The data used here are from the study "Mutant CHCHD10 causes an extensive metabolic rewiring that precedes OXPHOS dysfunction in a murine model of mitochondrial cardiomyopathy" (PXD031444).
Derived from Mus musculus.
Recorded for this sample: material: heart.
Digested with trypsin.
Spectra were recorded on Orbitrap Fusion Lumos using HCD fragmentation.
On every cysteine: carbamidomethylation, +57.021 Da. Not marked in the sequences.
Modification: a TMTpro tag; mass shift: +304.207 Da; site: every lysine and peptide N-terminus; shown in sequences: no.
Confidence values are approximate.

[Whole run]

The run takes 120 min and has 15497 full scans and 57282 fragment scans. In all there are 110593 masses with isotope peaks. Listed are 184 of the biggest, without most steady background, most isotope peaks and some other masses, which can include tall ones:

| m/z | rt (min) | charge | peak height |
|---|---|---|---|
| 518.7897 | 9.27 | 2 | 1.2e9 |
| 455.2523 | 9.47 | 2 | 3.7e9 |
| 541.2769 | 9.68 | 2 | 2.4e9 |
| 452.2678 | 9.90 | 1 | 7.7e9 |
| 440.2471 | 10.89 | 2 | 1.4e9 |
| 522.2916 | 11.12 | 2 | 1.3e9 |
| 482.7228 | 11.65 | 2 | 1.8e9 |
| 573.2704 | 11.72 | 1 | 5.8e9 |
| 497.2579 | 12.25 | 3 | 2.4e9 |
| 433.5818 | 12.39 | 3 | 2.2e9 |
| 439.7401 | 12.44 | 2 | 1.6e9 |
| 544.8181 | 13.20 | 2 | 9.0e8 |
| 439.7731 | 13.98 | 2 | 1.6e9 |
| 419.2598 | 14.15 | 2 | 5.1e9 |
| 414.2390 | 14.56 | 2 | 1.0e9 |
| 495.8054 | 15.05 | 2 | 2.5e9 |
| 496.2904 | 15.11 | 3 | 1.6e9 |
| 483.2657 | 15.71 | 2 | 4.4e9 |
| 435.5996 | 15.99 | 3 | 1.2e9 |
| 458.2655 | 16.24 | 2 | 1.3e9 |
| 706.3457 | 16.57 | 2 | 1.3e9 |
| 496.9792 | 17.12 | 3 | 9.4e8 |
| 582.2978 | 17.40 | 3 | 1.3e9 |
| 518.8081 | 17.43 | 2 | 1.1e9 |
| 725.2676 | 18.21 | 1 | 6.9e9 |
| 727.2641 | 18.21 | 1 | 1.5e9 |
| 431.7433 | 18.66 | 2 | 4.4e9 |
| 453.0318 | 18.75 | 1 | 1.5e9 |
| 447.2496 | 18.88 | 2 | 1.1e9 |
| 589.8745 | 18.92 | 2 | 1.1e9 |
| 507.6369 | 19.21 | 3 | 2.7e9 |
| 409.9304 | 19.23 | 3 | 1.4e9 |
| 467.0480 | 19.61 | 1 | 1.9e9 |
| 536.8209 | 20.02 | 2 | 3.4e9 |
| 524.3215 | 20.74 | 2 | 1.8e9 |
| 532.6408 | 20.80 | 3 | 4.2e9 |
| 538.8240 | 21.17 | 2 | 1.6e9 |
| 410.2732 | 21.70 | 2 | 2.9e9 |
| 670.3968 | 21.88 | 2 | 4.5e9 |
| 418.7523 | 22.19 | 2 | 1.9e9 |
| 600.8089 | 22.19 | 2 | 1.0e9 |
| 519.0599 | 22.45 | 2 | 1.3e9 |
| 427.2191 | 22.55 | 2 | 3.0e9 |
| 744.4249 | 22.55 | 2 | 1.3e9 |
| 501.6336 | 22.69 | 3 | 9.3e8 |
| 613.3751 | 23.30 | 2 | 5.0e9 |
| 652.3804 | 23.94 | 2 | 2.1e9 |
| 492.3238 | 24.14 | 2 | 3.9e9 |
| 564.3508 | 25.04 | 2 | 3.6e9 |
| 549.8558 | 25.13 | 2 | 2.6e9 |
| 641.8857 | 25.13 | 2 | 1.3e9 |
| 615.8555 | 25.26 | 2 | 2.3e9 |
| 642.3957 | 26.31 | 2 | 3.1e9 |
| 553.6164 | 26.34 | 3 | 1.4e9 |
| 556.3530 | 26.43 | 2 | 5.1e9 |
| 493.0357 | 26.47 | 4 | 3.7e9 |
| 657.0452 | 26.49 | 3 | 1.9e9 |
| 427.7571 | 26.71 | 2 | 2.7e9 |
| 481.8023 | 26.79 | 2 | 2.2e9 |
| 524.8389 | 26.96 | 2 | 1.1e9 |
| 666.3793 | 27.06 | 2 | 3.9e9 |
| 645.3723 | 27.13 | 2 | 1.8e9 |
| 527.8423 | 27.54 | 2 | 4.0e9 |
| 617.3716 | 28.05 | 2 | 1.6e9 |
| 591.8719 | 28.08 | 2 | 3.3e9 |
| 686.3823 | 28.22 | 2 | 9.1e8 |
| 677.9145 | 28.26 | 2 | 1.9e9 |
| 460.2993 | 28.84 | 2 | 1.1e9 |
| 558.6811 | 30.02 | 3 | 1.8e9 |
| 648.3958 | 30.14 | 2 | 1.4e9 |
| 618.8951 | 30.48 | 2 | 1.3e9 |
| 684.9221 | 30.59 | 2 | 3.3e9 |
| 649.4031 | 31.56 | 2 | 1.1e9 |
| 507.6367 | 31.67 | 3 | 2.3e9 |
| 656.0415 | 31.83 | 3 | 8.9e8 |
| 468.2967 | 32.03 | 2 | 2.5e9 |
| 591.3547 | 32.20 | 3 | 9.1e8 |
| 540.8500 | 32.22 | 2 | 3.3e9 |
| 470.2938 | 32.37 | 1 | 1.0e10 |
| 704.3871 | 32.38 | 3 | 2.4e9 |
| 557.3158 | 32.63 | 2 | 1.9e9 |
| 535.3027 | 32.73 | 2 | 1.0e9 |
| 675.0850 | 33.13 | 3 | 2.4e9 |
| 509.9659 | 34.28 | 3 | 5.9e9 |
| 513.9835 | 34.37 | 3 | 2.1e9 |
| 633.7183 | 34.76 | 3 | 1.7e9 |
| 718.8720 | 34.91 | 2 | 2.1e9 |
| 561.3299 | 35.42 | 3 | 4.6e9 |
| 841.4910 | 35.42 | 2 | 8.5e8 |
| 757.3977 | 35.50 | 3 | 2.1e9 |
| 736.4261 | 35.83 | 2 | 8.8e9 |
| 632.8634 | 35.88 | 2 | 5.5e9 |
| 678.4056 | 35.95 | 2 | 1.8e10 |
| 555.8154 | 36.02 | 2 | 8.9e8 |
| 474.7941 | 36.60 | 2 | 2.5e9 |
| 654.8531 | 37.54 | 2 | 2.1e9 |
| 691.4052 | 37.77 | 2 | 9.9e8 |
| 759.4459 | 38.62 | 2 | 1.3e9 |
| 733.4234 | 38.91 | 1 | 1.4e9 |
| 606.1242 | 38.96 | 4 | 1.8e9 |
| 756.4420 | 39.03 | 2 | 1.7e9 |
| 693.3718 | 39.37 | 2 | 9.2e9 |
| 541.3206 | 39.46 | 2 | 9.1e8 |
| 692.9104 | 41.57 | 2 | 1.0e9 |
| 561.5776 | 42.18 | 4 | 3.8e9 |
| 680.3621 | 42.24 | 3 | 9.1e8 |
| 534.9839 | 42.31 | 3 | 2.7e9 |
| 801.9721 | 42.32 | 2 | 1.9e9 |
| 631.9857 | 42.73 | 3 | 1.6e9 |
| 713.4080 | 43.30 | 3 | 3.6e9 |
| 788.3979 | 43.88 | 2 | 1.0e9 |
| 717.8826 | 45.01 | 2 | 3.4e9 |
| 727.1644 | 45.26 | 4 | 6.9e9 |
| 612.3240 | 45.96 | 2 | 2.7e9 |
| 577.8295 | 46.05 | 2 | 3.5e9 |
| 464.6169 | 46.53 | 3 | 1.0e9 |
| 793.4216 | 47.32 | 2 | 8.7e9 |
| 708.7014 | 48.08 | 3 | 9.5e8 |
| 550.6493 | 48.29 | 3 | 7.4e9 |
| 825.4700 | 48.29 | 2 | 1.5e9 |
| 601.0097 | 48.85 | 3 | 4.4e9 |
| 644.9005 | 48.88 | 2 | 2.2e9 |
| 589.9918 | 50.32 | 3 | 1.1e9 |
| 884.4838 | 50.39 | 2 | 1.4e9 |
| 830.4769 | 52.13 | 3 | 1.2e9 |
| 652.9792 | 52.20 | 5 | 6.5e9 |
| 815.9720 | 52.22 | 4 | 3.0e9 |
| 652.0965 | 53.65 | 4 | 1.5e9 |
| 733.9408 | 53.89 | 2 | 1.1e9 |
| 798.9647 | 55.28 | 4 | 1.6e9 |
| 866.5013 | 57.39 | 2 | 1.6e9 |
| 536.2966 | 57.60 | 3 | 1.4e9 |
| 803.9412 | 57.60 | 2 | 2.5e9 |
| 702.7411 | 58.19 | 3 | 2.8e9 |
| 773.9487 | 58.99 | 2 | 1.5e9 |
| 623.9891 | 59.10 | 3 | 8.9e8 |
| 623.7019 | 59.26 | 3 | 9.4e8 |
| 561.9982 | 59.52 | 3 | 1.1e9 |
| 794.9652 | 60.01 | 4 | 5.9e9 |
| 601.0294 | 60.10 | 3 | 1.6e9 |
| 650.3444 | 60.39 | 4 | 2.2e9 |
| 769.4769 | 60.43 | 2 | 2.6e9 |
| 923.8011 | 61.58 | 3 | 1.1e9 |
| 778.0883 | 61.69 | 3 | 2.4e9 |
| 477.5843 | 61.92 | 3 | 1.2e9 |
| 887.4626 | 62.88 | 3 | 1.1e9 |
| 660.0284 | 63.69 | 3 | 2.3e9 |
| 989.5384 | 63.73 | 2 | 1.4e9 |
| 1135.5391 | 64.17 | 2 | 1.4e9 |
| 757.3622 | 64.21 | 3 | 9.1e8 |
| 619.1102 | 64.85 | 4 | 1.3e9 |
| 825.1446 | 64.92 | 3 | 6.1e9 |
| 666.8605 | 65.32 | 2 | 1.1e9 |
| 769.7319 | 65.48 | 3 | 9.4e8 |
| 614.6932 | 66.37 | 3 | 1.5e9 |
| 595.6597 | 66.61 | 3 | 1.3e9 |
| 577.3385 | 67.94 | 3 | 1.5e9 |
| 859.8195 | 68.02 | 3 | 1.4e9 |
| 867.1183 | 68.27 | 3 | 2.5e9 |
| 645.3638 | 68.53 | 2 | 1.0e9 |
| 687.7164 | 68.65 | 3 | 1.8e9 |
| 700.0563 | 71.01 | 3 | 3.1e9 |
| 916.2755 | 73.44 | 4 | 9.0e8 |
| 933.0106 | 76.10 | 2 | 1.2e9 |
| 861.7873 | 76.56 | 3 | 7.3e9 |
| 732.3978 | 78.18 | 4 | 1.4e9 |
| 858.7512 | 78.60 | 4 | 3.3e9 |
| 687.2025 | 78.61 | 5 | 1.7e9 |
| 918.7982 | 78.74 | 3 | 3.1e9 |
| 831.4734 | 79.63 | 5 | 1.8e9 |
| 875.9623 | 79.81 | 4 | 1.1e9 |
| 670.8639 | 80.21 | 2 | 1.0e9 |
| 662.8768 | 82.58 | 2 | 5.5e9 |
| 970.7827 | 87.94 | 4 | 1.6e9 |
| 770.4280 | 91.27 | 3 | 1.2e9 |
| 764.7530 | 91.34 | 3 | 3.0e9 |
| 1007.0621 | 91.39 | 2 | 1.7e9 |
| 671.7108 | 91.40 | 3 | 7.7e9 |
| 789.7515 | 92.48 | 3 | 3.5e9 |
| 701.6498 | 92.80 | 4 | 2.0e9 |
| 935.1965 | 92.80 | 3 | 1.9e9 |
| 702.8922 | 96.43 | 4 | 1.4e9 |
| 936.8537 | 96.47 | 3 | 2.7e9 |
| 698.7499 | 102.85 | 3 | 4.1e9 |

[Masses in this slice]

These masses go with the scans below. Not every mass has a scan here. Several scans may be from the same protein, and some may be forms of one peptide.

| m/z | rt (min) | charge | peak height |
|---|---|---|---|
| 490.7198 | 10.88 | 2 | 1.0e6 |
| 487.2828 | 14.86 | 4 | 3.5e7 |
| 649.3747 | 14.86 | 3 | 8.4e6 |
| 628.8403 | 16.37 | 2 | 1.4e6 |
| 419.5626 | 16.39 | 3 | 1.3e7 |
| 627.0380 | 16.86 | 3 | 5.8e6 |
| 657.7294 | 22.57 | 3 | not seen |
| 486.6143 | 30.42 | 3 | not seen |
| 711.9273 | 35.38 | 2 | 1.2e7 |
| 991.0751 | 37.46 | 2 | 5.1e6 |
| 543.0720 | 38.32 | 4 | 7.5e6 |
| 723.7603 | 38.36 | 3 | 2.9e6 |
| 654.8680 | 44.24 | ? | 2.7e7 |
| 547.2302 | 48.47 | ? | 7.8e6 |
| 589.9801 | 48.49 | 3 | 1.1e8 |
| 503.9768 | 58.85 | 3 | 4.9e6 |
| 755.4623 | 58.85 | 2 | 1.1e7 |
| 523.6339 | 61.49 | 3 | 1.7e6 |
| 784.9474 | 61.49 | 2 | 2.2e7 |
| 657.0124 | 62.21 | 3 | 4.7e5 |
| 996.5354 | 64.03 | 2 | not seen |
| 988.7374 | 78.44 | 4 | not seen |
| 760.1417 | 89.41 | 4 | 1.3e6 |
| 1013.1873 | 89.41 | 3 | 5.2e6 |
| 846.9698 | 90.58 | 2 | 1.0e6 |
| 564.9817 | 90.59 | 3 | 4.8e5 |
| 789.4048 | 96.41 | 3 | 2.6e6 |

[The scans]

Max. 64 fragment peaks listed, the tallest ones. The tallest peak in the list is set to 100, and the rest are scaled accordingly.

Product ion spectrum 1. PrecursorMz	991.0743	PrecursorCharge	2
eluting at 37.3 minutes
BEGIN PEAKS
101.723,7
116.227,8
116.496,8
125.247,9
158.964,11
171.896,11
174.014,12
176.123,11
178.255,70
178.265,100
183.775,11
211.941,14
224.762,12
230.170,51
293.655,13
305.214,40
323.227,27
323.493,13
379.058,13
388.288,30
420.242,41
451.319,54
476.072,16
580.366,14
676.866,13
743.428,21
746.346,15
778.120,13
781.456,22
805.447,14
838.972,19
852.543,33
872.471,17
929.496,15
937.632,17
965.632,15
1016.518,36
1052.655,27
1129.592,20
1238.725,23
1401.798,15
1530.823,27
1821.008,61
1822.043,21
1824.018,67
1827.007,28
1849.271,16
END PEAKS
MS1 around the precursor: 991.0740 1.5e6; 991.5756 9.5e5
Peak assignments:
m/z 451.319: y1
m/z 420.242: b1
m/z 305.214: whole tag
m/z 1016.518: y6
m/z 852.543: b2
m/z 1052.655: b4
m/z 1530.823: b8
m/z 1238.725: b6
m/z 781.456: y8^2+
m/z 743.428: y3
m/z 1129.592: y7
m/z 872.471: y4
m/z 937.632: a3
m/z 929.496: y5
m/z 965.632: b3
m/z 1401.798: b7
m/z 580.366: y2
Top hit: DKLSGEYEK
Probability correct: 0.99
Could also be: none found
Source protein: Heat shock 70 kDa protein 4 (Hspa4, Q61316)

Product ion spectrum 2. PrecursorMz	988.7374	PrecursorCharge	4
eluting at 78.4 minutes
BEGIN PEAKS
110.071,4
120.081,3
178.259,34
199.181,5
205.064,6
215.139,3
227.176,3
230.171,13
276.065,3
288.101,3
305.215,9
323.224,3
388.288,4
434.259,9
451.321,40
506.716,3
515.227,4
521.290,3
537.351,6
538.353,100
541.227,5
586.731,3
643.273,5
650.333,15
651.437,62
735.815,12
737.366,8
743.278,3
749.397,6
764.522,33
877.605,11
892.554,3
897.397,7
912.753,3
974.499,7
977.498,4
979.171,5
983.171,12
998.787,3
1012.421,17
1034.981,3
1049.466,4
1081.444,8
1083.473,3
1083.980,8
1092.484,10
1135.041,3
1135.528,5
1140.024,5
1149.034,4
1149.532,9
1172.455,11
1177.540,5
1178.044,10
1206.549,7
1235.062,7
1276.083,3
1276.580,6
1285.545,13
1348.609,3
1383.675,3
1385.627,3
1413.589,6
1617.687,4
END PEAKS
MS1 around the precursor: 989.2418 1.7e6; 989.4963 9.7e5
Peak assignments:
m/z 538.353: y2
m/z 651.437: y3
m/z 451.321: y1
m/z 764.522: y4
m/z 1012.421: b6
m/z 650.333: b3
m/z 1285.545: b8
m/z 1172.455: b7
m/z 877.605: y5
m/z 1092.484: b16^2+
m/z 1178.044: b18^2+ M+1
m/z 305.215: whole tag
m/z 434.259: b1
m/z 1149.532: b17^2+ M+1
m/z 1083.980: b16-NH3^2+
m/z 737.366: b4
m/z 897.397: b5
m/z 1413.589: b9
m/z 205.064: int GM(ox)
m/z 1276.580: b21-NH3^2+
m/z 1140.024: b17-H2O^2+
m/z 199.181: int LL-CO
m/z 1177.540: b18^2+
m/z 1149.034: b17^2+
m/z 110.071: imm H
m/z 1617.687: b11
m/z 1348.609: b23-NH3^2+
m/z 227.176: int LL
m/z 521.290: b2
m/z 120.081: imm F
m/z 276.065: int CD
m/z 1385.627: b24^2+
m/z 215.139: int LT
m/z 1276.083: b21-H2O^2+
Top hit: ESESCDCLQGFQLTHSLGGGTGSGM(ox)GTLLISK
Probability correct: 0.99
Could also be: none found
Source protein: Tubulin beta-2A chain (Tubb2a, Q7TMM9) (or a close relative)

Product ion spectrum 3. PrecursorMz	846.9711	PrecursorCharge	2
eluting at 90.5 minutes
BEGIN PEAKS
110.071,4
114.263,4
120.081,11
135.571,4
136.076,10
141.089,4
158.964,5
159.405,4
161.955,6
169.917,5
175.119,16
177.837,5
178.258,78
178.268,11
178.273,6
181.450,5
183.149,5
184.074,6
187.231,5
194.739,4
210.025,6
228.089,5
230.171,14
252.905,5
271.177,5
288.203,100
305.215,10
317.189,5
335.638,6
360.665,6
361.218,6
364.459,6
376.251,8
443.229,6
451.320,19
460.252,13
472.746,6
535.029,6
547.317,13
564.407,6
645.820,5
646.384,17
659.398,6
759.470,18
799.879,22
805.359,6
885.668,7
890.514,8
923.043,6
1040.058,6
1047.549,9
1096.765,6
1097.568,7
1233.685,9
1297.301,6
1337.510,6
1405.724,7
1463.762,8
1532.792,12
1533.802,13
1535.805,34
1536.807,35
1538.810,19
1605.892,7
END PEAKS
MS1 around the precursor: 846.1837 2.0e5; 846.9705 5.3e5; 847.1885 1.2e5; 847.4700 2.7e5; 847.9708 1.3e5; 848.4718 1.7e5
Peak assignments:
m/z 288.203: y2
m/z 759.470: b5
m/z 646.384: b4
m/z 175.119: y1
m/z 547.317: b3
m/z 460.252: y4
m/z 305.215: whole tag
m/z 1047.549: y9
m/z 1233.685: b9
m/z 376.251: b1
m/z 890.514: b6
m/z 1405.724: b11
m/z 443.229: y4-NH3
m/z 271.177: y2-NH3
Top hit: AGNVLMTLEGDIR
Probability correct: 0.99
Could also be: none found
Source protein: Serine/threonine-protein kinase 10 (Stk10, O55098)

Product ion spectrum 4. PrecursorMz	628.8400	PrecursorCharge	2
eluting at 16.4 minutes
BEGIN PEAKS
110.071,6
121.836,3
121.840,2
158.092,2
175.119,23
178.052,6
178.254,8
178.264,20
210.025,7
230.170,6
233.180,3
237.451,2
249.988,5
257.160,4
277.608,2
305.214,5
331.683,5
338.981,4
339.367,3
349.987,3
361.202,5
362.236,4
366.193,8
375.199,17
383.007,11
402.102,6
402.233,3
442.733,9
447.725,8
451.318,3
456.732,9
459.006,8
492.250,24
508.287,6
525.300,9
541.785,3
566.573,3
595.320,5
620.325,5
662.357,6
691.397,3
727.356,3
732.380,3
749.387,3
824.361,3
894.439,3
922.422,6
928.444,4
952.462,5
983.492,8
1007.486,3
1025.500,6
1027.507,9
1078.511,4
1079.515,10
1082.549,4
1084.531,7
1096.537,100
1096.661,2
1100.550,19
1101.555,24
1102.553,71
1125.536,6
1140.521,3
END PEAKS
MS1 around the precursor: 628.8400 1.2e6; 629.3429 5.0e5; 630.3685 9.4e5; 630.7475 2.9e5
Peak assignments:
m/z 492.250: b6^2+
m/z 175.119: y1
m/z 375.199: b4^2+
m/z 456.732: b5^2+
m/z 525.300: b2
m/z 366.193: b4-H2O^2+
m/z 983.492: b6
m/z 447.725: b5-H2O^2+
m/z 662.357: b3
m/z 110.071: imm H
m/z 508.287: y4
m/z 595.320: y5
m/z 620.325: p-NH3^2+
m/z 305.214: whole tag
m/z 362.236: b1
m/z 257.160: y2-NH3
m/z 732.380: y6
m/z 894.439: b5-H2O
m/z 541.785: b7^2+
m/z 749.387: b4
m/z 158.092: y1-NH3
Top hit: GYHSYAVR
Probability correct: 0.99
Could also be: none found
Source protein: Junctophilin-2 (Jph2, Q9ET78)

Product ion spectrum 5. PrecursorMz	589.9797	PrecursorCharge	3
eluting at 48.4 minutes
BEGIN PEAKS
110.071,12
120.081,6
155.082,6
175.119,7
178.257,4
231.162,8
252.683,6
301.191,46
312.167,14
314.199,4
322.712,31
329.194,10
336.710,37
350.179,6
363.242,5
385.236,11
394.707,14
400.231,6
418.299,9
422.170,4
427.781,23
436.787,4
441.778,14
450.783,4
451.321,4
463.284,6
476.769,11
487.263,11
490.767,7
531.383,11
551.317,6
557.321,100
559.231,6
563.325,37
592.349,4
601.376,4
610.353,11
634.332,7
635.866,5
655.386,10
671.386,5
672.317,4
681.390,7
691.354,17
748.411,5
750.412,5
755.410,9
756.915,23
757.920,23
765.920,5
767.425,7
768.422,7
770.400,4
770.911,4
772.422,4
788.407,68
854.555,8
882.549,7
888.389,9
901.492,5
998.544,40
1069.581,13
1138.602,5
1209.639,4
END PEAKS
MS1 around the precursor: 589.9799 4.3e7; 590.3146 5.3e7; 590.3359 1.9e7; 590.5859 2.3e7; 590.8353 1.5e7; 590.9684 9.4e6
Peak assignments: none
Top hit: unknown

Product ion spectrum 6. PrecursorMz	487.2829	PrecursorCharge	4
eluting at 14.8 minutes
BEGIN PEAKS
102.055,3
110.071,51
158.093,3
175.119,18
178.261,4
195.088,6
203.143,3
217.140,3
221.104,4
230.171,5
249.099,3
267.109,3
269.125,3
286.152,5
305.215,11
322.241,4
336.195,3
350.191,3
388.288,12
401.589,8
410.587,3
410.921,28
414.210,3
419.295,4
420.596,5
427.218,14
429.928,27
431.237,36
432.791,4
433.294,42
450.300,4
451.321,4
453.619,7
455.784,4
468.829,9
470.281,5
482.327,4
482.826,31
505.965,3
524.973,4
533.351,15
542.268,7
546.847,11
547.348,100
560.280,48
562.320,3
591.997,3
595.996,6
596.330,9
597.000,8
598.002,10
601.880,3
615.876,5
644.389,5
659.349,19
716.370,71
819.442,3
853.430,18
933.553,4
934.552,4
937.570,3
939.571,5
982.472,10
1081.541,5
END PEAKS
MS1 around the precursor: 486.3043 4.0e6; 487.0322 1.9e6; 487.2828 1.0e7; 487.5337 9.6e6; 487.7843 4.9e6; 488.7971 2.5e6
Peak assignments:
m/z 547.348: b4^2+
m/z 716.370: y7
m/z 110.071: imm H
m/z 560.280: y5
m/z 433.294: b2^2+
m/z 431.237: y4
m/z 482.826: b3^2+
m/z 410.921: b5^3+
m/z 429.928: b6^3+
m/z 659.349: y6
m/z 175.119: y1
m/z 853.430: y8
m/z 427.218: y8^2+
m/z 305.215: whole tag
m/z 982.472: y9
m/z 542.268: y5-H2O
m/z 195.088: int HG
m/z 286.152: y2-NH3
m/z 644.389: b6^2+
m/z 615.876: b5^2+
m/z 1081.541: y10
m/z 524.973: b9^3+
m/z 158.093: y1-NH3
m/z 267.109: int EH
m/z 505.965: b8^3+
m/z 102.055: imm E
m/z 249.099: int EH-H2O
m/z 414.210: y4-NH3
Top hit: QKVEHGVEGAQR
Probability correct: 0.99
Could also be: none found
Source protein: Junctophilin-2 (Jph2, Q9ET78)

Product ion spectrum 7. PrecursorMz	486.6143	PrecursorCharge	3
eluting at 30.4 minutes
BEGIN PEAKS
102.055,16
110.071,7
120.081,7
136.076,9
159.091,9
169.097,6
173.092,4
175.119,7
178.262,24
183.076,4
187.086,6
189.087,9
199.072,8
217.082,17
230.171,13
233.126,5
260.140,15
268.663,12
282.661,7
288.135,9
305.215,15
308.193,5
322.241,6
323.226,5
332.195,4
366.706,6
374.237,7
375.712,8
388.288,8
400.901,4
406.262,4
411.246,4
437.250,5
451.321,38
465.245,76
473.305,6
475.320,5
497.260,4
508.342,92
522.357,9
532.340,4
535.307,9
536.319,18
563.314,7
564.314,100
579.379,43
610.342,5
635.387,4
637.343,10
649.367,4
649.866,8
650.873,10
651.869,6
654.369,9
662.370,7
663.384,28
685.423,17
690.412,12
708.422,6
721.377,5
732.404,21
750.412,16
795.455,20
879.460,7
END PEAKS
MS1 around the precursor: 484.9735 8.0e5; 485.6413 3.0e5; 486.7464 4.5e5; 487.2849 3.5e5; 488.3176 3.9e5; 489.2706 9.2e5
Peak assignments:
m/z 564.314: b2
m/z 508.342: y2
m/z 465.245: b1
m/z 579.379: y3
m/z 451.321: y1
m/z 663.384: b3
m/z 732.404: b4-H2O
m/z 795.455: y5
m/z 536.319: a2
m/z 217.082: int SE
m/z 750.412: b4
m/z 102.055: imm E
m/z 305.215: whole tag
m/z 690.412: y4-H2O
m/z 189.087: int SE-CO
m/z 199.072: int SE-H2O
m/z 879.460: b5
m/z 708.422: y4
m/z 437.250: a1
m/z 635.387: a3
Top hit: CVVSEAGK
Probability correct: 0.99
Could also be: none found
Source protein: Protein phosphatase 1G (Ppm1g, Q61074)

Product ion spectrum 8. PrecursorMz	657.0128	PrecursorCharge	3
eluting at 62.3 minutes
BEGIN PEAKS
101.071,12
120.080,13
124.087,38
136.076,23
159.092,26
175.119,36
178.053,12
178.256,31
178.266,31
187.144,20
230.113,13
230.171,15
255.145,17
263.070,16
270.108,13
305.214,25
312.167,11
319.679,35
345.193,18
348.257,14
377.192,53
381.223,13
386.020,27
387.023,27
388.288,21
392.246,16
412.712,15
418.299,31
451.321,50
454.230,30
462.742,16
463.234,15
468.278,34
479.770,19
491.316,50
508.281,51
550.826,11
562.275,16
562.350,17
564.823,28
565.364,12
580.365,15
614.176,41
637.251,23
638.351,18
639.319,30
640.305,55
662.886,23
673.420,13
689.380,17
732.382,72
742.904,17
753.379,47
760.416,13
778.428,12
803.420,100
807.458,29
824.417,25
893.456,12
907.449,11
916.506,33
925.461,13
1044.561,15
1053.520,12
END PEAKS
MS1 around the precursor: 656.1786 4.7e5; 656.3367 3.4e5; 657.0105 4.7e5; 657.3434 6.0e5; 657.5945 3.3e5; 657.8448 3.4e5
Peak assignments:
m/z 803.420: y7
m/z 732.382: y6
m/z 491.316: b2
m/z 753.379: b4
m/z 175.119: y1
m/z 916.506: y8
m/z 305.214: whole tag
m/z 824.417: b5
m/z 638.351: b3
m/z 689.380: b4-CH4SO
m/z 562.275: y4
m/z 392.246: b1
m/z 1044.561: y9
m/z 760.416: b5-CH4SO
m/z 925.461: b6
m/z 101.071: imm Q
m/z 1053.520: b7
m/z 907.449: b6-H2O
Top hit: SVM(ox)DATQIAGLNCLR
Probability correct: 0.99
Could also be: none found
Source protein: Heat shock 70 kDa protein 4 (Hspa4, Q61316)

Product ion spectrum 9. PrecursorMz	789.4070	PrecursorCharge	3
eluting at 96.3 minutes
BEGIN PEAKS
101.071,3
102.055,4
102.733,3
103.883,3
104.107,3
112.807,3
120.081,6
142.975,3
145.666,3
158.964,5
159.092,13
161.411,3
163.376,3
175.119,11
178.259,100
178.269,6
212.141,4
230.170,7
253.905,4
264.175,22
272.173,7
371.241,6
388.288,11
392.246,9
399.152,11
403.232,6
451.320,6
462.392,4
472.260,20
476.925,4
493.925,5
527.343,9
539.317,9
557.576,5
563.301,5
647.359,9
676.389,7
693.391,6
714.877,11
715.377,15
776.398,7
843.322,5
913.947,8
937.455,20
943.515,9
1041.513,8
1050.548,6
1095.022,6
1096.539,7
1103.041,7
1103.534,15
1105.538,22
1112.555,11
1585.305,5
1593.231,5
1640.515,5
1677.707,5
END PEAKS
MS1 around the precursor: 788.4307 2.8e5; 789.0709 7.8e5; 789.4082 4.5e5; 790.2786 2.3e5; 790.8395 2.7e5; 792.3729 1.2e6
Peak assignments:
m/z 264.175: y4^2+
m/z 937.455: b6
m/z 472.260: y8^2+
m/z 715.377: y12^2+ M+1
m/z 159.092: imm W
m/z 399.152: int PGED
m/z 175.119: y1
m/z 1112.555: y10-NH3
m/z 714.877: y12^2+
m/z 392.246: b1
m/z 539.317: b2
m/z 527.343: y4
m/z 943.515: y8
m/z 1041.513: y9-NH3
m/z 913.947: y16^2+
m/z 272.173: y2
m/z 1050.548: b7
m/z 120.081: imm F
m/z 371.241: y3
m/z 693.391: b4
m/z 102.055: imm E
Top hit: SFPGEDIWADVMADRVPR with an M+1 precursor
Probability correct: 0.99
Could also be: none found
Source protein: NAD-dependent protein deacetylase sirtuin-3 (Sirt3, Q8R104)

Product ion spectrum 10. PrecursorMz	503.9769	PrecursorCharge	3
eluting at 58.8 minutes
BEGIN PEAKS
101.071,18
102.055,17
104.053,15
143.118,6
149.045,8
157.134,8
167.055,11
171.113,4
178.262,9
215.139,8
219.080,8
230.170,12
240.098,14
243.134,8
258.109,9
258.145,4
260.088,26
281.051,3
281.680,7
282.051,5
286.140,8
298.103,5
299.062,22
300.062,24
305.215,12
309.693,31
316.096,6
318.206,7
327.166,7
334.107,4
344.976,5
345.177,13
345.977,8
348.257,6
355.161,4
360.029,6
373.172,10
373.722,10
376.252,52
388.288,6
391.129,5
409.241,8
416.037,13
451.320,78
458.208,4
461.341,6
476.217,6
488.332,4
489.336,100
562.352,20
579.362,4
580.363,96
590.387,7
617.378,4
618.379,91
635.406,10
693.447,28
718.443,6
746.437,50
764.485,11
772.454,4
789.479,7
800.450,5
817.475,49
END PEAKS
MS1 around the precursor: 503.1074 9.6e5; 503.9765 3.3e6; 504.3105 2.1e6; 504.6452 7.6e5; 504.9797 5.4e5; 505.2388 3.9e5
Peak assignments:
m/z 489.336: b2
m/z 580.363: y2
m/z 618.379: b3
m/z 451.320: y1
m/z 376.252: b1
m/z 746.437: b4
m/z 817.475: b5
m/z 693.447: y3
m/z 562.352: y2-H2O
m/z 101.071: imm Q
m/z 102.055: imm E
m/z 240.098: int EQ-H2O
m/z 305.215: whole tag
m/z 764.485: y4
m/z 258.109: int EQ
m/z 243.134: int LE
m/z 215.139: int LE-CO
m/z 281.680: y2-H2O^2+
m/z 590.387: a3
m/z 789.479: a5
m/z 718.443: a4
m/z 348.257: a1
m/z 461.341: a2
m/z 800.450: b5-NH3
Top hit: ALEQALEK
Probability correct: 0.99
Could also be: none found
Source protein: Aminopeptidase N (Anpep, P97449)

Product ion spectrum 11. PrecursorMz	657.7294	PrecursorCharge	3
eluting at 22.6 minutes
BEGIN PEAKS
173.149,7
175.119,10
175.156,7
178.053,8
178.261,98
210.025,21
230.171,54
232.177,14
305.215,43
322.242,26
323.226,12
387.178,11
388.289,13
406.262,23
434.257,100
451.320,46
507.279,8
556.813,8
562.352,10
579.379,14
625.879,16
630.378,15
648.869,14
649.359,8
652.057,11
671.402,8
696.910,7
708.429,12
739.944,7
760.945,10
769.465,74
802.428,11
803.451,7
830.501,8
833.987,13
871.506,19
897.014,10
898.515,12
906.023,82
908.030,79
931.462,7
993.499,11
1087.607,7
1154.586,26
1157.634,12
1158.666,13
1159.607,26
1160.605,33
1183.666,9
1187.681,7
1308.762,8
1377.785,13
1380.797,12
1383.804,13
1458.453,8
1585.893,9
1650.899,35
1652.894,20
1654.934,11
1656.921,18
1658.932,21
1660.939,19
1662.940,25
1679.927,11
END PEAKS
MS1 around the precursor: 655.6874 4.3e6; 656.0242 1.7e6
Peak assignments:
m/z 434.257: b1
m/z 769.465: y8^2+
m/z 451.320: y1
m/z 305.215: whole tag
m/z 406.262: a1
m/z 630.378: b3
m/z 579.379: y2
m/z 708.429: y3
m/z 652.057: p-NH3^3+
m/z 562.352: y2-NH3
m/z 671.402: y6^2+
m/z 830.501: int PVSNK
m/z 696.910: b7^2+
Top hit: EPVSNKEQK
Probability correct: 0.80
Could also be: none found
Source protein: Beta-taxilin (Txlnb, Q8VBT1), if the peptide is right

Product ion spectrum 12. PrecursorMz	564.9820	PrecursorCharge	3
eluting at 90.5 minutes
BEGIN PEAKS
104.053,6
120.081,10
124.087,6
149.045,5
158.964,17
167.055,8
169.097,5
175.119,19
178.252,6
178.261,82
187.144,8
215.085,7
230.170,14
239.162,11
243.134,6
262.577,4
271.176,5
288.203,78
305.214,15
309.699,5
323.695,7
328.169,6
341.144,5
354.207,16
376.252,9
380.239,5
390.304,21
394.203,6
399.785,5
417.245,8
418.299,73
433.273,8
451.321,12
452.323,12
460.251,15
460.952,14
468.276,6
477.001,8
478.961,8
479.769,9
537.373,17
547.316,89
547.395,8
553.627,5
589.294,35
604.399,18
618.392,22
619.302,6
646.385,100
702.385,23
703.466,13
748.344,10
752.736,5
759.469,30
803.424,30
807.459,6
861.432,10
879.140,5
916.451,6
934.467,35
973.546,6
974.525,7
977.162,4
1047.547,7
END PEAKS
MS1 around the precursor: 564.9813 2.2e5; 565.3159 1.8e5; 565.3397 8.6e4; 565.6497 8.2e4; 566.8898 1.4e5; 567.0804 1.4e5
The same neutral mass as scan 3, in a different charge state and at about the same time. The peaks in common include that scan's b1, b3, b4, b5, y1, y2, y4 and y9.
Peak assignments:
m/z 646.385: b4
m/z 547.316: b3
m/z 288.203: y2
m/z 934.467: y8
m/z 589.294: y5
m/z 803.424: y7
m/z 759.469: b5
m/z 702.385: y6
m/z 618.392: a4
m/z 175.119: y1
m/z 305.214: whole tag
m/z 460.251: y4
m/z 376.252: b1
m/z 433.273: b2
m/z 1047.547: y9
m/z 974.525: b7-NH3
m/z 973.546: b7-H2O
m/z 104.053: imm M
m/z 916.451: y8-H2O
m/z 243.134: int LE
m/z 271.176: y2-NH3
Top hit: AGNVLMTLEGDIR
Probability correct: 0.99
Could also be: none found
Source protein: Serine/threonine-protein kinase 10 (Stk10, O55098)

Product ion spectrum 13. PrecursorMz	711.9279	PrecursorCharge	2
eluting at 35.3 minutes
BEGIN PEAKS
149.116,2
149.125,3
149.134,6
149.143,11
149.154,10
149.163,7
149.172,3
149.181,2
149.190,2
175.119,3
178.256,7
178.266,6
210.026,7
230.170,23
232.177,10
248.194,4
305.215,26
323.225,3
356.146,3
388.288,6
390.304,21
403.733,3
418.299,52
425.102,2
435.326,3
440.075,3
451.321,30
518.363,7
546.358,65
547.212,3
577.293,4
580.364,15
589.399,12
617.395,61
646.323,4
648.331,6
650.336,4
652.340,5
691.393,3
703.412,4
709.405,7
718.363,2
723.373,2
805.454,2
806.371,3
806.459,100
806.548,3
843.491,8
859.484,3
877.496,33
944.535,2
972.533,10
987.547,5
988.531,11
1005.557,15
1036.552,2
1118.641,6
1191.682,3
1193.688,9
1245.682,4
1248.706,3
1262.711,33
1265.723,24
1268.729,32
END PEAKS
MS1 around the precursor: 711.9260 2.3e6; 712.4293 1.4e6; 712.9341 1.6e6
Peak assignments:
m/z 806.459: y4
m/z 546.358: b2
m/z 617.395: b3
m/z 418.299: b1
m/z 877.496: y5
m/z 451.321: y1
m/z 305.215: whole tag
m/z 390.304: a1
m/z 580.364: y2
m/z 1005.557: y6
m/z 589.399: a3
m/z 988.531: y6-NH3
m/z 972.533: b6
m/z 843.491: b5
m/z 709.405: y3
m/z 518.363: a2
m/z 987.547: y6-H2O
m/z 703.412: p-NH3^2+
m/z 691.393: y3-H2O
m/z 403.733: y4^2+
m/z 859.484: y5-H2O
m/z 356.146: int PEE
m/z 944.535: a6
Top hit: LQAPEEK
Probability correct: 0.99
Could also be: none found
Source protein: Beta-taxilin (Txlnb, Q8VBT1)

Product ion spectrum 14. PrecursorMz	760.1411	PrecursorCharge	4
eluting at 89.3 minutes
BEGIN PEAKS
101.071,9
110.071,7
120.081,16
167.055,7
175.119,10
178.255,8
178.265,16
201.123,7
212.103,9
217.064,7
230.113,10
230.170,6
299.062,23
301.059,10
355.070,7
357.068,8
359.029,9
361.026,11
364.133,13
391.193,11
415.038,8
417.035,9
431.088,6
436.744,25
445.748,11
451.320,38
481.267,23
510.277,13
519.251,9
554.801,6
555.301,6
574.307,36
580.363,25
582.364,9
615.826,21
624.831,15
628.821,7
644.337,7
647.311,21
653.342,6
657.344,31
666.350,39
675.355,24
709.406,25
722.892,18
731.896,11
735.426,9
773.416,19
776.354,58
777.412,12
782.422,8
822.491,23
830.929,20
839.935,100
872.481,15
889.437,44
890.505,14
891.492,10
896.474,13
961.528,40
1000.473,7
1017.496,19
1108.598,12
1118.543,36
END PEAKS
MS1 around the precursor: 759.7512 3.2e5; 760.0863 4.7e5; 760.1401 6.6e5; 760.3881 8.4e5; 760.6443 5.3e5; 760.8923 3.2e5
Peak assignments:
m/z 839.935: b12^2+
m/z 776.354: y6
m/z 889.437: y7
m/z 666.350: b9-H2O^2+
m/z 1118.543: y9
m/z 574.307: b7^2+
m/z 436.744: b5^2+
m/z 675.355: b9^2+
m/z 647.311: y5
m/z 615.826: b8-H2O^2+
m/z 830.929: b12-H2O^2+
m/z 773.416: b11-H2O^2+
m/z 1017.496: y8
m/z 722.892: b10-H2O^2+
m/z 120.081: imm F
m/z 872.481: b5
m/z 624.831: b8^2+
m/z 510.277: b6^2+
m/z 896.474: b13^2+
m/z 731.896: b10^2+
m/z 391.193: y3
m/z 230.113: int QT
m/z 175.119: y1
m/z 735.426: b4
m/z 519.251: y4
m/z 101.071: imm Q
m/z 212.103: int QT-H2O
m/z 782.422: b11^2+
m/z 1000.473: y8-NH3
m/z 110.071: imm H
Top hit: EITSHFQTTLTDIQTQIEQQSER
Probability correct: 0.99
Could also be: none found
Source protein: Beta-taxilin (Txlnb, Q8VBT1)

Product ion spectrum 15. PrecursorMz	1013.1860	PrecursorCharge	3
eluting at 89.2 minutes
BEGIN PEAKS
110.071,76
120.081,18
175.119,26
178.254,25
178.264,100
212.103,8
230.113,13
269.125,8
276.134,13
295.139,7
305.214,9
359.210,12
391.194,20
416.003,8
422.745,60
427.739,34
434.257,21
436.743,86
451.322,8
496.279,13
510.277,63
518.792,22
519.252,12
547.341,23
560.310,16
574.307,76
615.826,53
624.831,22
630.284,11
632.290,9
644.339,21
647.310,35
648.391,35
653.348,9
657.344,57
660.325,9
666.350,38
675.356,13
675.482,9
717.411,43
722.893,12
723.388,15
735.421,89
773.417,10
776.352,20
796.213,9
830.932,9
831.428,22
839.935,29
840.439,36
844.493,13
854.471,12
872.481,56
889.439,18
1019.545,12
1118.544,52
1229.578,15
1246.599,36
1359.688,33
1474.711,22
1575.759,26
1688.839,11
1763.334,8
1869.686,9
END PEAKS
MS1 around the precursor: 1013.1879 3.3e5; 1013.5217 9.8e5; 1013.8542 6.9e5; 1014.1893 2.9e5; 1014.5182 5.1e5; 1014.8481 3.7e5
The same neutral mass as scan 14, in a different charge state and at about the same time. Recurring here: that scan's b12^2+, y1, y3, y4, y5, y6, y7 and y9.
Peak assignments:
m/z 735.421: b4
m/z 436.743: b5^2+
m/z 574.307: b7^2+
m/z 110.071: imm H
m/z 510.277: b6^2+
m/z 872.481: b5
m/z 615.826: b8-H2O^2+
m/z 1118.544: y9
m/z 717.411: b4-H2O
m/z 666.350: b9-H2O^2+
m/z 840.439: b12^2+ M+1
m/z 1246.599: y10
m/z 648.391: b3
m/z 647.310: y5
m/z 427.739: b5-H2O^2+
m/z 1359.688: y11
m/z 839.935: b12^2+
m/z 1575.759: y13
m/z 175.119: y1
m/z 547.341: b2
m/z 831.428: b12-NH3^2+
m/z 1474.711: y12
m/z 624.831: b8^2+
m/z 434.257: b1
m/z 776.352: y6
m/z 391.194: y3
m/z 889.439: y7
m/z 120.081: imm F
m/z 1229.578: y10-NH3
m/z 723.388: b10-NH3^2+
m/z 230.113: int QT
m/z 276.134: int FQ
m/z 675.356: b9^2+
m/z 1019.545: b6
m/z 722.893: b10-H2O^2+
m/z 854.471: b5-H2O
m/z 519.252: y4
m/z 1688.839: y14
m/z 630.284: y5-NH3
m/z 773.417: b11-H2O^2+
m/z 830.932: b12-H2O^2+
m/z 305.214: whole tag
m/z 212.103: int QT-H2O
Top hit: EITSHFQTTLTDIQTQIEQQSER
Probability correct: 0.99
Could also be: none found
Source protein: Beta-taxilin (Txlnb, Q8VBT1)

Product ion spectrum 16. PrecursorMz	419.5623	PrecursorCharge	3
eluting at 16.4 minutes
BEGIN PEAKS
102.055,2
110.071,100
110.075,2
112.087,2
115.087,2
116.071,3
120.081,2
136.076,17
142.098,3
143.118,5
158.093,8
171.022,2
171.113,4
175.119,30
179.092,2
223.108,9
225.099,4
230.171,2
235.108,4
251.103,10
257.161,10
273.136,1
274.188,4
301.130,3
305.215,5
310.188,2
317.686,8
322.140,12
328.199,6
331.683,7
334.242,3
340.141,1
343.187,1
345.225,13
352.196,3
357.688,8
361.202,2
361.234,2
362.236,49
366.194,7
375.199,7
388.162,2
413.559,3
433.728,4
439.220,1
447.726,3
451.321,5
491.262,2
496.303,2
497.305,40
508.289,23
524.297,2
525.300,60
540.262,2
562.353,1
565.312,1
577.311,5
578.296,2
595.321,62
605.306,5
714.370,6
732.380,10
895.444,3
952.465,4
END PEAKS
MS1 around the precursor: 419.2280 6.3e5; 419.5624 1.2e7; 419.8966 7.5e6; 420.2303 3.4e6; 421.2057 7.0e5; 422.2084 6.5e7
The same neutral mass as scan 4, at another charge and at about the same time. Shared peaks include scan 4's b1, b2, b4^2+, y1, y4, y5 and y6.
Peak assignments:
m/z 110.071: imm H
m/z 595.321: y5
m/z 525.300: b2
m/z 362.236: b1
m/z 497.305: a2
m/z 175.119: y1
m/z 508.289: y4
m/z 136.076: imm Y
m/z 345.225: y3
m/z 322.140: int SYA
m/z 732.380: y6
m/z 257.161: y2-NH3
m/z 251.103: int SY
m/z 223.108: int SY-CO
m/z 158.093: y1-NH3
m/z 357.688: y6-H2O^2+
m/z 331.683: b3^2+
m/z 366.194: b4-H2O^2+
m/z 375.199: b4^2+
m/z 328.199: y3-NH3
m/z 714.370: y6-H2O
m/z 305.215: whole tag
m/z 577.311: y5-H2O
m/z 143.118: int AV-CO
m/z 171.113: int AV
m/z 274.188: y2
m/z 225.099: int HS
m/z 235.108: int YA
m/z 334.242: a1
m/z 413.559: p-H2O^3+
m/z 447.726: b5-H2O^2+
m/z 895.444: y7
m/z 301.130: int YH
m/z 491.262: y4-NH3
m/z 112.087: imm R-NH3
m/z 578.296: y5-NH3
m/z 388.162: int YHS
m/z 273.136: int YH-CO
m/z 439.220: y7-H2O^2+
Top hit: GYHSYAVR
Probability correct: 0.99
Could also be: none found
Source protein: Junctophilin-2 (Jph2, Q9ET78)

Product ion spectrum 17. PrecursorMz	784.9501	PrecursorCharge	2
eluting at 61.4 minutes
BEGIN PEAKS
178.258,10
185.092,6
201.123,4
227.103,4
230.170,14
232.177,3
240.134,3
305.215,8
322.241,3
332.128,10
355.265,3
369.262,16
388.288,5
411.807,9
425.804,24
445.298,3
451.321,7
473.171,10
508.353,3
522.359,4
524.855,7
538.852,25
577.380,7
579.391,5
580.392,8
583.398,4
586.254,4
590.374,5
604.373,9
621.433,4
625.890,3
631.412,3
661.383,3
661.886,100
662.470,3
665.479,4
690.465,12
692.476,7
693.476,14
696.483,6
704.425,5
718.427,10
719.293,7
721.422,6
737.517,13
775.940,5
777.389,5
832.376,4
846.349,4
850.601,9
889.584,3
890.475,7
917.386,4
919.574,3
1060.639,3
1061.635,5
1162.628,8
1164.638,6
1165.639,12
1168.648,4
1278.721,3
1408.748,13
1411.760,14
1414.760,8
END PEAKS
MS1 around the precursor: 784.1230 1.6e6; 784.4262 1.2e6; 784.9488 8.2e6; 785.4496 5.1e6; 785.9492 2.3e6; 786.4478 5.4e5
Peak assignments:
m/z 661.886: b6^2+
m/z 538.852: b4^2+
m/z 737.517: b1
m/z 718.427: b7^2+
m/z 473.171: int PEMD
m/z 604.373: b5^2+
m/z 850.601: b2
m/z 305.215: whole tag
m/z 719.293: y6
m/z 775.940: p-H2O^2+
m/z 586.254: int PEMDI
m/z 832.376: y7
Top hit: KLPEMDID
Probability correct: 0.98
Could also be: none found
Source protein: Heat shock 70 kDa protein 4 (Hspa4, Q61316)

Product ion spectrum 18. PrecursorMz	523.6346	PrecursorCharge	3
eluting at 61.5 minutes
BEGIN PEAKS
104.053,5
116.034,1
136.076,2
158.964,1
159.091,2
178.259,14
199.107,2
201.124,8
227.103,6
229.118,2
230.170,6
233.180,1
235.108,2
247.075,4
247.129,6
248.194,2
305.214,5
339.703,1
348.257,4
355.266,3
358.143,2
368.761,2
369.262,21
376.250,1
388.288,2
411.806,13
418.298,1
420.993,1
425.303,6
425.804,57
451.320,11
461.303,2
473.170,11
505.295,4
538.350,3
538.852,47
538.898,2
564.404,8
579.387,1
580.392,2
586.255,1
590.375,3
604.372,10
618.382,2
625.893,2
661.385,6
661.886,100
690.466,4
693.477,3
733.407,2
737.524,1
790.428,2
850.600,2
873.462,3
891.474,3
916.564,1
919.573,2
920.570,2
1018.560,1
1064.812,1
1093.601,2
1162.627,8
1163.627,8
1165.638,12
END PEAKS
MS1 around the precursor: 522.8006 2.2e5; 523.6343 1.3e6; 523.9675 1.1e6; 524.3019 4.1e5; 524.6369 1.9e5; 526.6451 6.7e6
Same neutral mass as scan 17, at another charge and at about the same time. Recurring here: that scan's b2, b4^2+, b5^2+ and b6^2+.
Peak assignments:
m/z 661.886: b6^2+
m/z 425.804: b2^2+
m/z 538.852: b4^2+
m/z 369.262: b1^2+
m/z 473.170: int PEMD
m/z 604.372: b5^2+
m/z 227.103: int PE
m/z 247.129: y2
m/z 305.214: whole tag
m/z 104.053: imm M
m/z 247.075: int MD
m/z 229.118: y2-H2O
m/z 199.107: int PE-CO
m/z 358.143: int PEM
m/z 850.600: b2
m/z 116.034: y1-H2O
m/z 586.255: int PEMDI
Top hit: KLPEMDID
Probability correct: 0.98
Could also be: none found
Source protein: Heat shock 70 kDa protein 4 (Hspa4, Q61316)

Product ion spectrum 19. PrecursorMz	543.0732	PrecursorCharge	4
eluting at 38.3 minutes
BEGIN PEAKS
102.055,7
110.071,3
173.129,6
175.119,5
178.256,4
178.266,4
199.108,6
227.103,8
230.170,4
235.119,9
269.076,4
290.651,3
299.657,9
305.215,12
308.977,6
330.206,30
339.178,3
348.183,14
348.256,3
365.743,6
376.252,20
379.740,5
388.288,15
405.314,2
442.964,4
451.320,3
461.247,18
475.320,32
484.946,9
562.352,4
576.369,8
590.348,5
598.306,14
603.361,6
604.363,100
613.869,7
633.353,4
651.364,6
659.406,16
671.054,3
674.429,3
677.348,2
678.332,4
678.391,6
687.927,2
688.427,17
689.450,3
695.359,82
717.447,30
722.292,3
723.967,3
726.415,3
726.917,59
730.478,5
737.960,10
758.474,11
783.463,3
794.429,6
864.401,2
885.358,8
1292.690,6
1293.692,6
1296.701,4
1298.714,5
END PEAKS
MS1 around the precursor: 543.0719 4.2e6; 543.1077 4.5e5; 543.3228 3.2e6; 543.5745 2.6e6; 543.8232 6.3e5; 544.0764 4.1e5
Peak assignments:
m/z 604.363: b3
m/z 695.359: y6
m/z 726.917: y10^2+
m/z 475.320: b2
m/z 717.447: b4
m/z 376.252: b1
m/z 461.247: y4
m/z 688.427: b7^2+
m/z 659.406: int PEK
m/z 348.183: y6^2+
m/z 598.306: y5
m/z 305.215: whole tag
m/z 758.474: int PEKV
m/z 737.960: b8^2+
m/z 484.946: y10^3+
m/z 235.119: int PH
m/z 299.657: y5^2+
m/z 227.103: int PE
m/z 576.369: a3
m/z 613.869: y8^2+
m/z 102.055: imm E
m/z 794.429: y7
m/z 199.108: int PE-CO
m/z 678.391: y9^2+
m/z 175.119: y1
m/z 678.332: y6-NH3
m/z 562.352: int EK
m/z 339.178: y6-H2O^2+
m/z 783.463: y11^2+
m/z 110.071: imm H
m/z 290.651: y5-H2O^2+
m/z 689.450: a4
m/z 348.256: a1
m/z 677.348: y6-H2O
Top hit: AVEIPEKVPHSQAR
Probability correct: 0.99
Could also be: none found
Source protein: sn-1-specific diacylglycerol lipase ABHD11 (Abhd11, Q8K4F5)

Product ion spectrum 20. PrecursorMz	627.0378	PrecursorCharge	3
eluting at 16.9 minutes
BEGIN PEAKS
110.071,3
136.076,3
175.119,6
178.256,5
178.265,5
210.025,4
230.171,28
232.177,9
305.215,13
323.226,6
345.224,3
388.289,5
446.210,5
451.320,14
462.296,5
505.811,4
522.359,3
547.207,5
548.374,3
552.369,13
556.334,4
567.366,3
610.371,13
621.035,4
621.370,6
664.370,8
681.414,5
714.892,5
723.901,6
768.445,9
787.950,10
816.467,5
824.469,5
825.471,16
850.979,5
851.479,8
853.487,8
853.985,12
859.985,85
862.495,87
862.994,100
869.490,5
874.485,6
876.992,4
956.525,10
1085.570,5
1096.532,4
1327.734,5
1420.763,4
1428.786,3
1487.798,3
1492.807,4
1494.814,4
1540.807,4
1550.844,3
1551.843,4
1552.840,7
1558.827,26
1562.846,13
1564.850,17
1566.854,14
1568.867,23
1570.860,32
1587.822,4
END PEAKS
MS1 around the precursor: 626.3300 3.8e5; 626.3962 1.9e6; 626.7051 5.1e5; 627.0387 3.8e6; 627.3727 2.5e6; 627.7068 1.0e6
Peak assignments:
m/z 451.320: y1
m/z 305.215: whole tag
m/z 552.369: y2
m/z 956.525: y6
m/z 768.445: y4
m/z 664.370: b7^2+
m/z 851.479: y5-H2O
m/z 621.370: p-NH3^3+
m/z 714.892: b8^2+
m/z 869.490: y5
m/z 681.414: y3
m/z 462.296: b3^2+
m/z 1327.734: b7
m/z 1085.570: y7
m/z 621.035: p-H2O^3+
m/z 505.811: b4^2+
m/z 556.334: b5^2+
m/z 1428.786: b8
Top hit: GKESTSETK
Probability correct: 0.99
Could also be: none found
Source protein: Beta-taxilin (Txlnb, Q8VBT1)

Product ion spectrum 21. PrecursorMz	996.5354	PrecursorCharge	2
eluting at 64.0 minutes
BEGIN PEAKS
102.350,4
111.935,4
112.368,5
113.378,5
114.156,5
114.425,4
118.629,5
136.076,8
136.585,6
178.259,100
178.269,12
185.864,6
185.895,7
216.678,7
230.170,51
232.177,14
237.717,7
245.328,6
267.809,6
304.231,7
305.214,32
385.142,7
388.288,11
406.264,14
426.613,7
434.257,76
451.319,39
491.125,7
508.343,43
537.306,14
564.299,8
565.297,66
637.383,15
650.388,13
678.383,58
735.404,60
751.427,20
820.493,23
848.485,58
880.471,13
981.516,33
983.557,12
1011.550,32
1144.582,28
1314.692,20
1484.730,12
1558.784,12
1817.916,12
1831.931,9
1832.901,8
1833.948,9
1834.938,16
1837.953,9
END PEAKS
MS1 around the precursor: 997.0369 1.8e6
Peak assignments:
m/z 434.257: b1
m/z 565.297: b2
m/z 735.404: b4
m/z 678.383: b3
m/z 848.485: b5
m/z 508.343: y2
m/z 451.319: y1
m/z 981.516: y6
m/z 1011.550: b6
m/z 305.214: whole tag
m/z 1144.582: y7
m/z 820.493: a5
m/z 1314.692: y9
m/z 751.427: y4
m/z 637.383: y3
m/z 537.306: a2
m/z 406.264: a1
m/z 880.471: y5
m/z 650.388: a3
m/z 983.557: a6
m/z 1484.730: b10
m/z 136.076: imm Y
Top hit: EMLGLYTENEGK
Probability correct: 0.99
Could also be: none found
Source protein: a variant or close relative of Heat shock 70 kDa protein 4 (Hspa4, Q61316)

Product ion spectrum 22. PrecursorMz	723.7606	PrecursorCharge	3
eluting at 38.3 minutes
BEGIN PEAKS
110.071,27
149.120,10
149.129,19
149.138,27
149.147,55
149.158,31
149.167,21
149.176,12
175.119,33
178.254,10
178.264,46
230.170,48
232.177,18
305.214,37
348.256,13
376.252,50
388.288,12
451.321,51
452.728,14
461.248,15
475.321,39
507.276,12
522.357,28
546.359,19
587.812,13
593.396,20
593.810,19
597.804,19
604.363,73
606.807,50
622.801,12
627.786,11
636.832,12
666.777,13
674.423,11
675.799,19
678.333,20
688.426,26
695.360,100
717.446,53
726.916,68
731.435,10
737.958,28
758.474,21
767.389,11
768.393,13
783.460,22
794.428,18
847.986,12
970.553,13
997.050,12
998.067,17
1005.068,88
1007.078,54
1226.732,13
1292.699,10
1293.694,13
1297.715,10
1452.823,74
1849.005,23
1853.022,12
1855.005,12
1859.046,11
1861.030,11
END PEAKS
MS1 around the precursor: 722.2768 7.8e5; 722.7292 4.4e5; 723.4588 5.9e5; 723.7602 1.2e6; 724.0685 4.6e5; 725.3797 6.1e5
Same neutral mass as scan 19, in a different charge state and at about the same time. Shared peaks include that scan's b7^2+, b8^2+, y1, y4, y6, y7, y10^2+ and y11^2+.
Peak assignments:
m/z 695.360: y6
m/z 1452.823: y10
m/z 604.363: b3
m/z 726.916: y10^2+
m/z 717.446: b4
m/z 376.252: b1
m/z 475.321: b2
m/z 305.214: whole tag
m/z 175.119: y1
m/z 737.958: b8^2+
m/z 110.071: imm H
m/z 688.426: b7^2+
m/z 783.460: y11^2+
m/z 758.474: int PEKV
m/z 678.333: y6-NH3
m/z 794.428: y7
m/z 461.248: y4
m/z 348.256: a1
m/z 1226.732: y8
m/z 847.986: y12^2+
Top hit: AVEIPEKVPHSQAR
Probability correct: 0.99
Could also be: none found
Source protein: sn-1-specific diacylglycerol lipase ABHD11 (Abhd11, Q8K4F5)

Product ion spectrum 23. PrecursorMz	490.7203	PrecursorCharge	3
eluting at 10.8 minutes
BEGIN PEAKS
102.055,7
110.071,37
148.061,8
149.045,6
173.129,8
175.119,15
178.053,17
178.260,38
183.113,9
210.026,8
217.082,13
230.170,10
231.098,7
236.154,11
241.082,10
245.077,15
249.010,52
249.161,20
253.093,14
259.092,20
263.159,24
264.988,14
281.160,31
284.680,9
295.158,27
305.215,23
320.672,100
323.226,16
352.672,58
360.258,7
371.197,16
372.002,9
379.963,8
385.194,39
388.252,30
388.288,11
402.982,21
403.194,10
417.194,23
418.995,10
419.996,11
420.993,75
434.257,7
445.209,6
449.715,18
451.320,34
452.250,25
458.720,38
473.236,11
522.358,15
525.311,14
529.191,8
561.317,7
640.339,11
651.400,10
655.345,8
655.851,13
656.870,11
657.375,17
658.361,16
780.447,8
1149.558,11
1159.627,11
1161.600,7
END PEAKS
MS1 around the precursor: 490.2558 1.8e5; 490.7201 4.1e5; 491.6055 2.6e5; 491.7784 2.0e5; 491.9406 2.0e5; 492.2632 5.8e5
Peak assignments: none
Top hit: not identified

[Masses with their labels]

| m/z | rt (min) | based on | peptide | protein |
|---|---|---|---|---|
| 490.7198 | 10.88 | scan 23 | not assigned | - |
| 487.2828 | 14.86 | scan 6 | QKVEHGVEGAQR | Jph2 |
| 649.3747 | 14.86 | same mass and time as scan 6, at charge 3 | QKVEHGVEGAQR | Jph2 |
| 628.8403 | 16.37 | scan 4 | GYHSYAVR | Jph2 |
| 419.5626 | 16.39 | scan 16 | GYHSYAVR | Jph2 |
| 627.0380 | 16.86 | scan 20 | GKESTSETK | Txlnb |
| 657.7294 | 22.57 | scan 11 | EPVSNKEQK (uncertain) | Txlnb, if the peptide is right |
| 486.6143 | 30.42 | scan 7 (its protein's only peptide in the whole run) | CVVSEAGK | Ppm1g (rests on one peptide) |
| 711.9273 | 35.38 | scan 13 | LQAPEEK | Txlnb |
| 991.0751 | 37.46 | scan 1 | DKLSGEYEK | Hspa4 |
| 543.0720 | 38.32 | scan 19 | AVEIPEKVPHSQAR | Abhd11 |
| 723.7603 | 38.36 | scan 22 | AVEIPEKVPHSQAR | Abhd11 |
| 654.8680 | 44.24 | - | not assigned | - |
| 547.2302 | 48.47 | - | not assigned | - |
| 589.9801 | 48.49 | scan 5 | not assigned | - |
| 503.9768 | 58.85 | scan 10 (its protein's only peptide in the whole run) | ALEQALEK | Anpep (rests on one peptide) |
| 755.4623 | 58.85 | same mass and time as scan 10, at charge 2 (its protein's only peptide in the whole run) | ALEQALEK | Anpep (rests on one peptide) |
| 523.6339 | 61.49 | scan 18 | KLPEMDID | Hspa4 |
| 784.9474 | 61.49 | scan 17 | KLPEMDID | Hspa4 |
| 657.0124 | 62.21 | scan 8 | SVM(ox)DATQIAGLNCLR | Hspa4 |
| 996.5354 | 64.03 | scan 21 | EMLGLYTENEGK | a variant or close relative of Hspa4 |
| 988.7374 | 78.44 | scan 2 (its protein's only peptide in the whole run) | ESESCDCLQGFQLTHSLGGGTGSGM(ox)GTLLISK | Tubb2a (or a close relative) (rests on one peptide) |
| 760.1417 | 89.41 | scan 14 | EITSHFQTTLTDIQTQIEQQSER | Txlnb |
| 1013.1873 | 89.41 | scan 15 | EITSHFQTTLTDIQTQIEQQSER | Txlnb |
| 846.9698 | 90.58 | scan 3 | AGNVLMTLEGDIR | Stk10 |
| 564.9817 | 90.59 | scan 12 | AGNVLMTLEGDIR | Stk10 |
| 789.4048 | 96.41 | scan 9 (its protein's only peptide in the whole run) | SFPGEDIWADVMADRVPR with an M+1 precursor | Sirt3 (rests on one peptide) |

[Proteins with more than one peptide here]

- Scans 1, 8, 17, 18 and 21: 4 peptides of Heat shock 70 kDa protein 4 (Hspa4, Q61316) or of its close relatives.
- Scans 4, 6 and 16: 2 peptides of Junctophilin-2 (Jph2, Q9ET78). These scans cover residues 358-369 and 558-565 of its 696 residues.
- Scans 13, 14, 15 and 20: 3 peptides of Beta-taxilin (Txlnb, Q8VBT1). These scans cover residues 81-89, 158-164 and 248-270 of its 685 residues. Scan 11 may belong here too.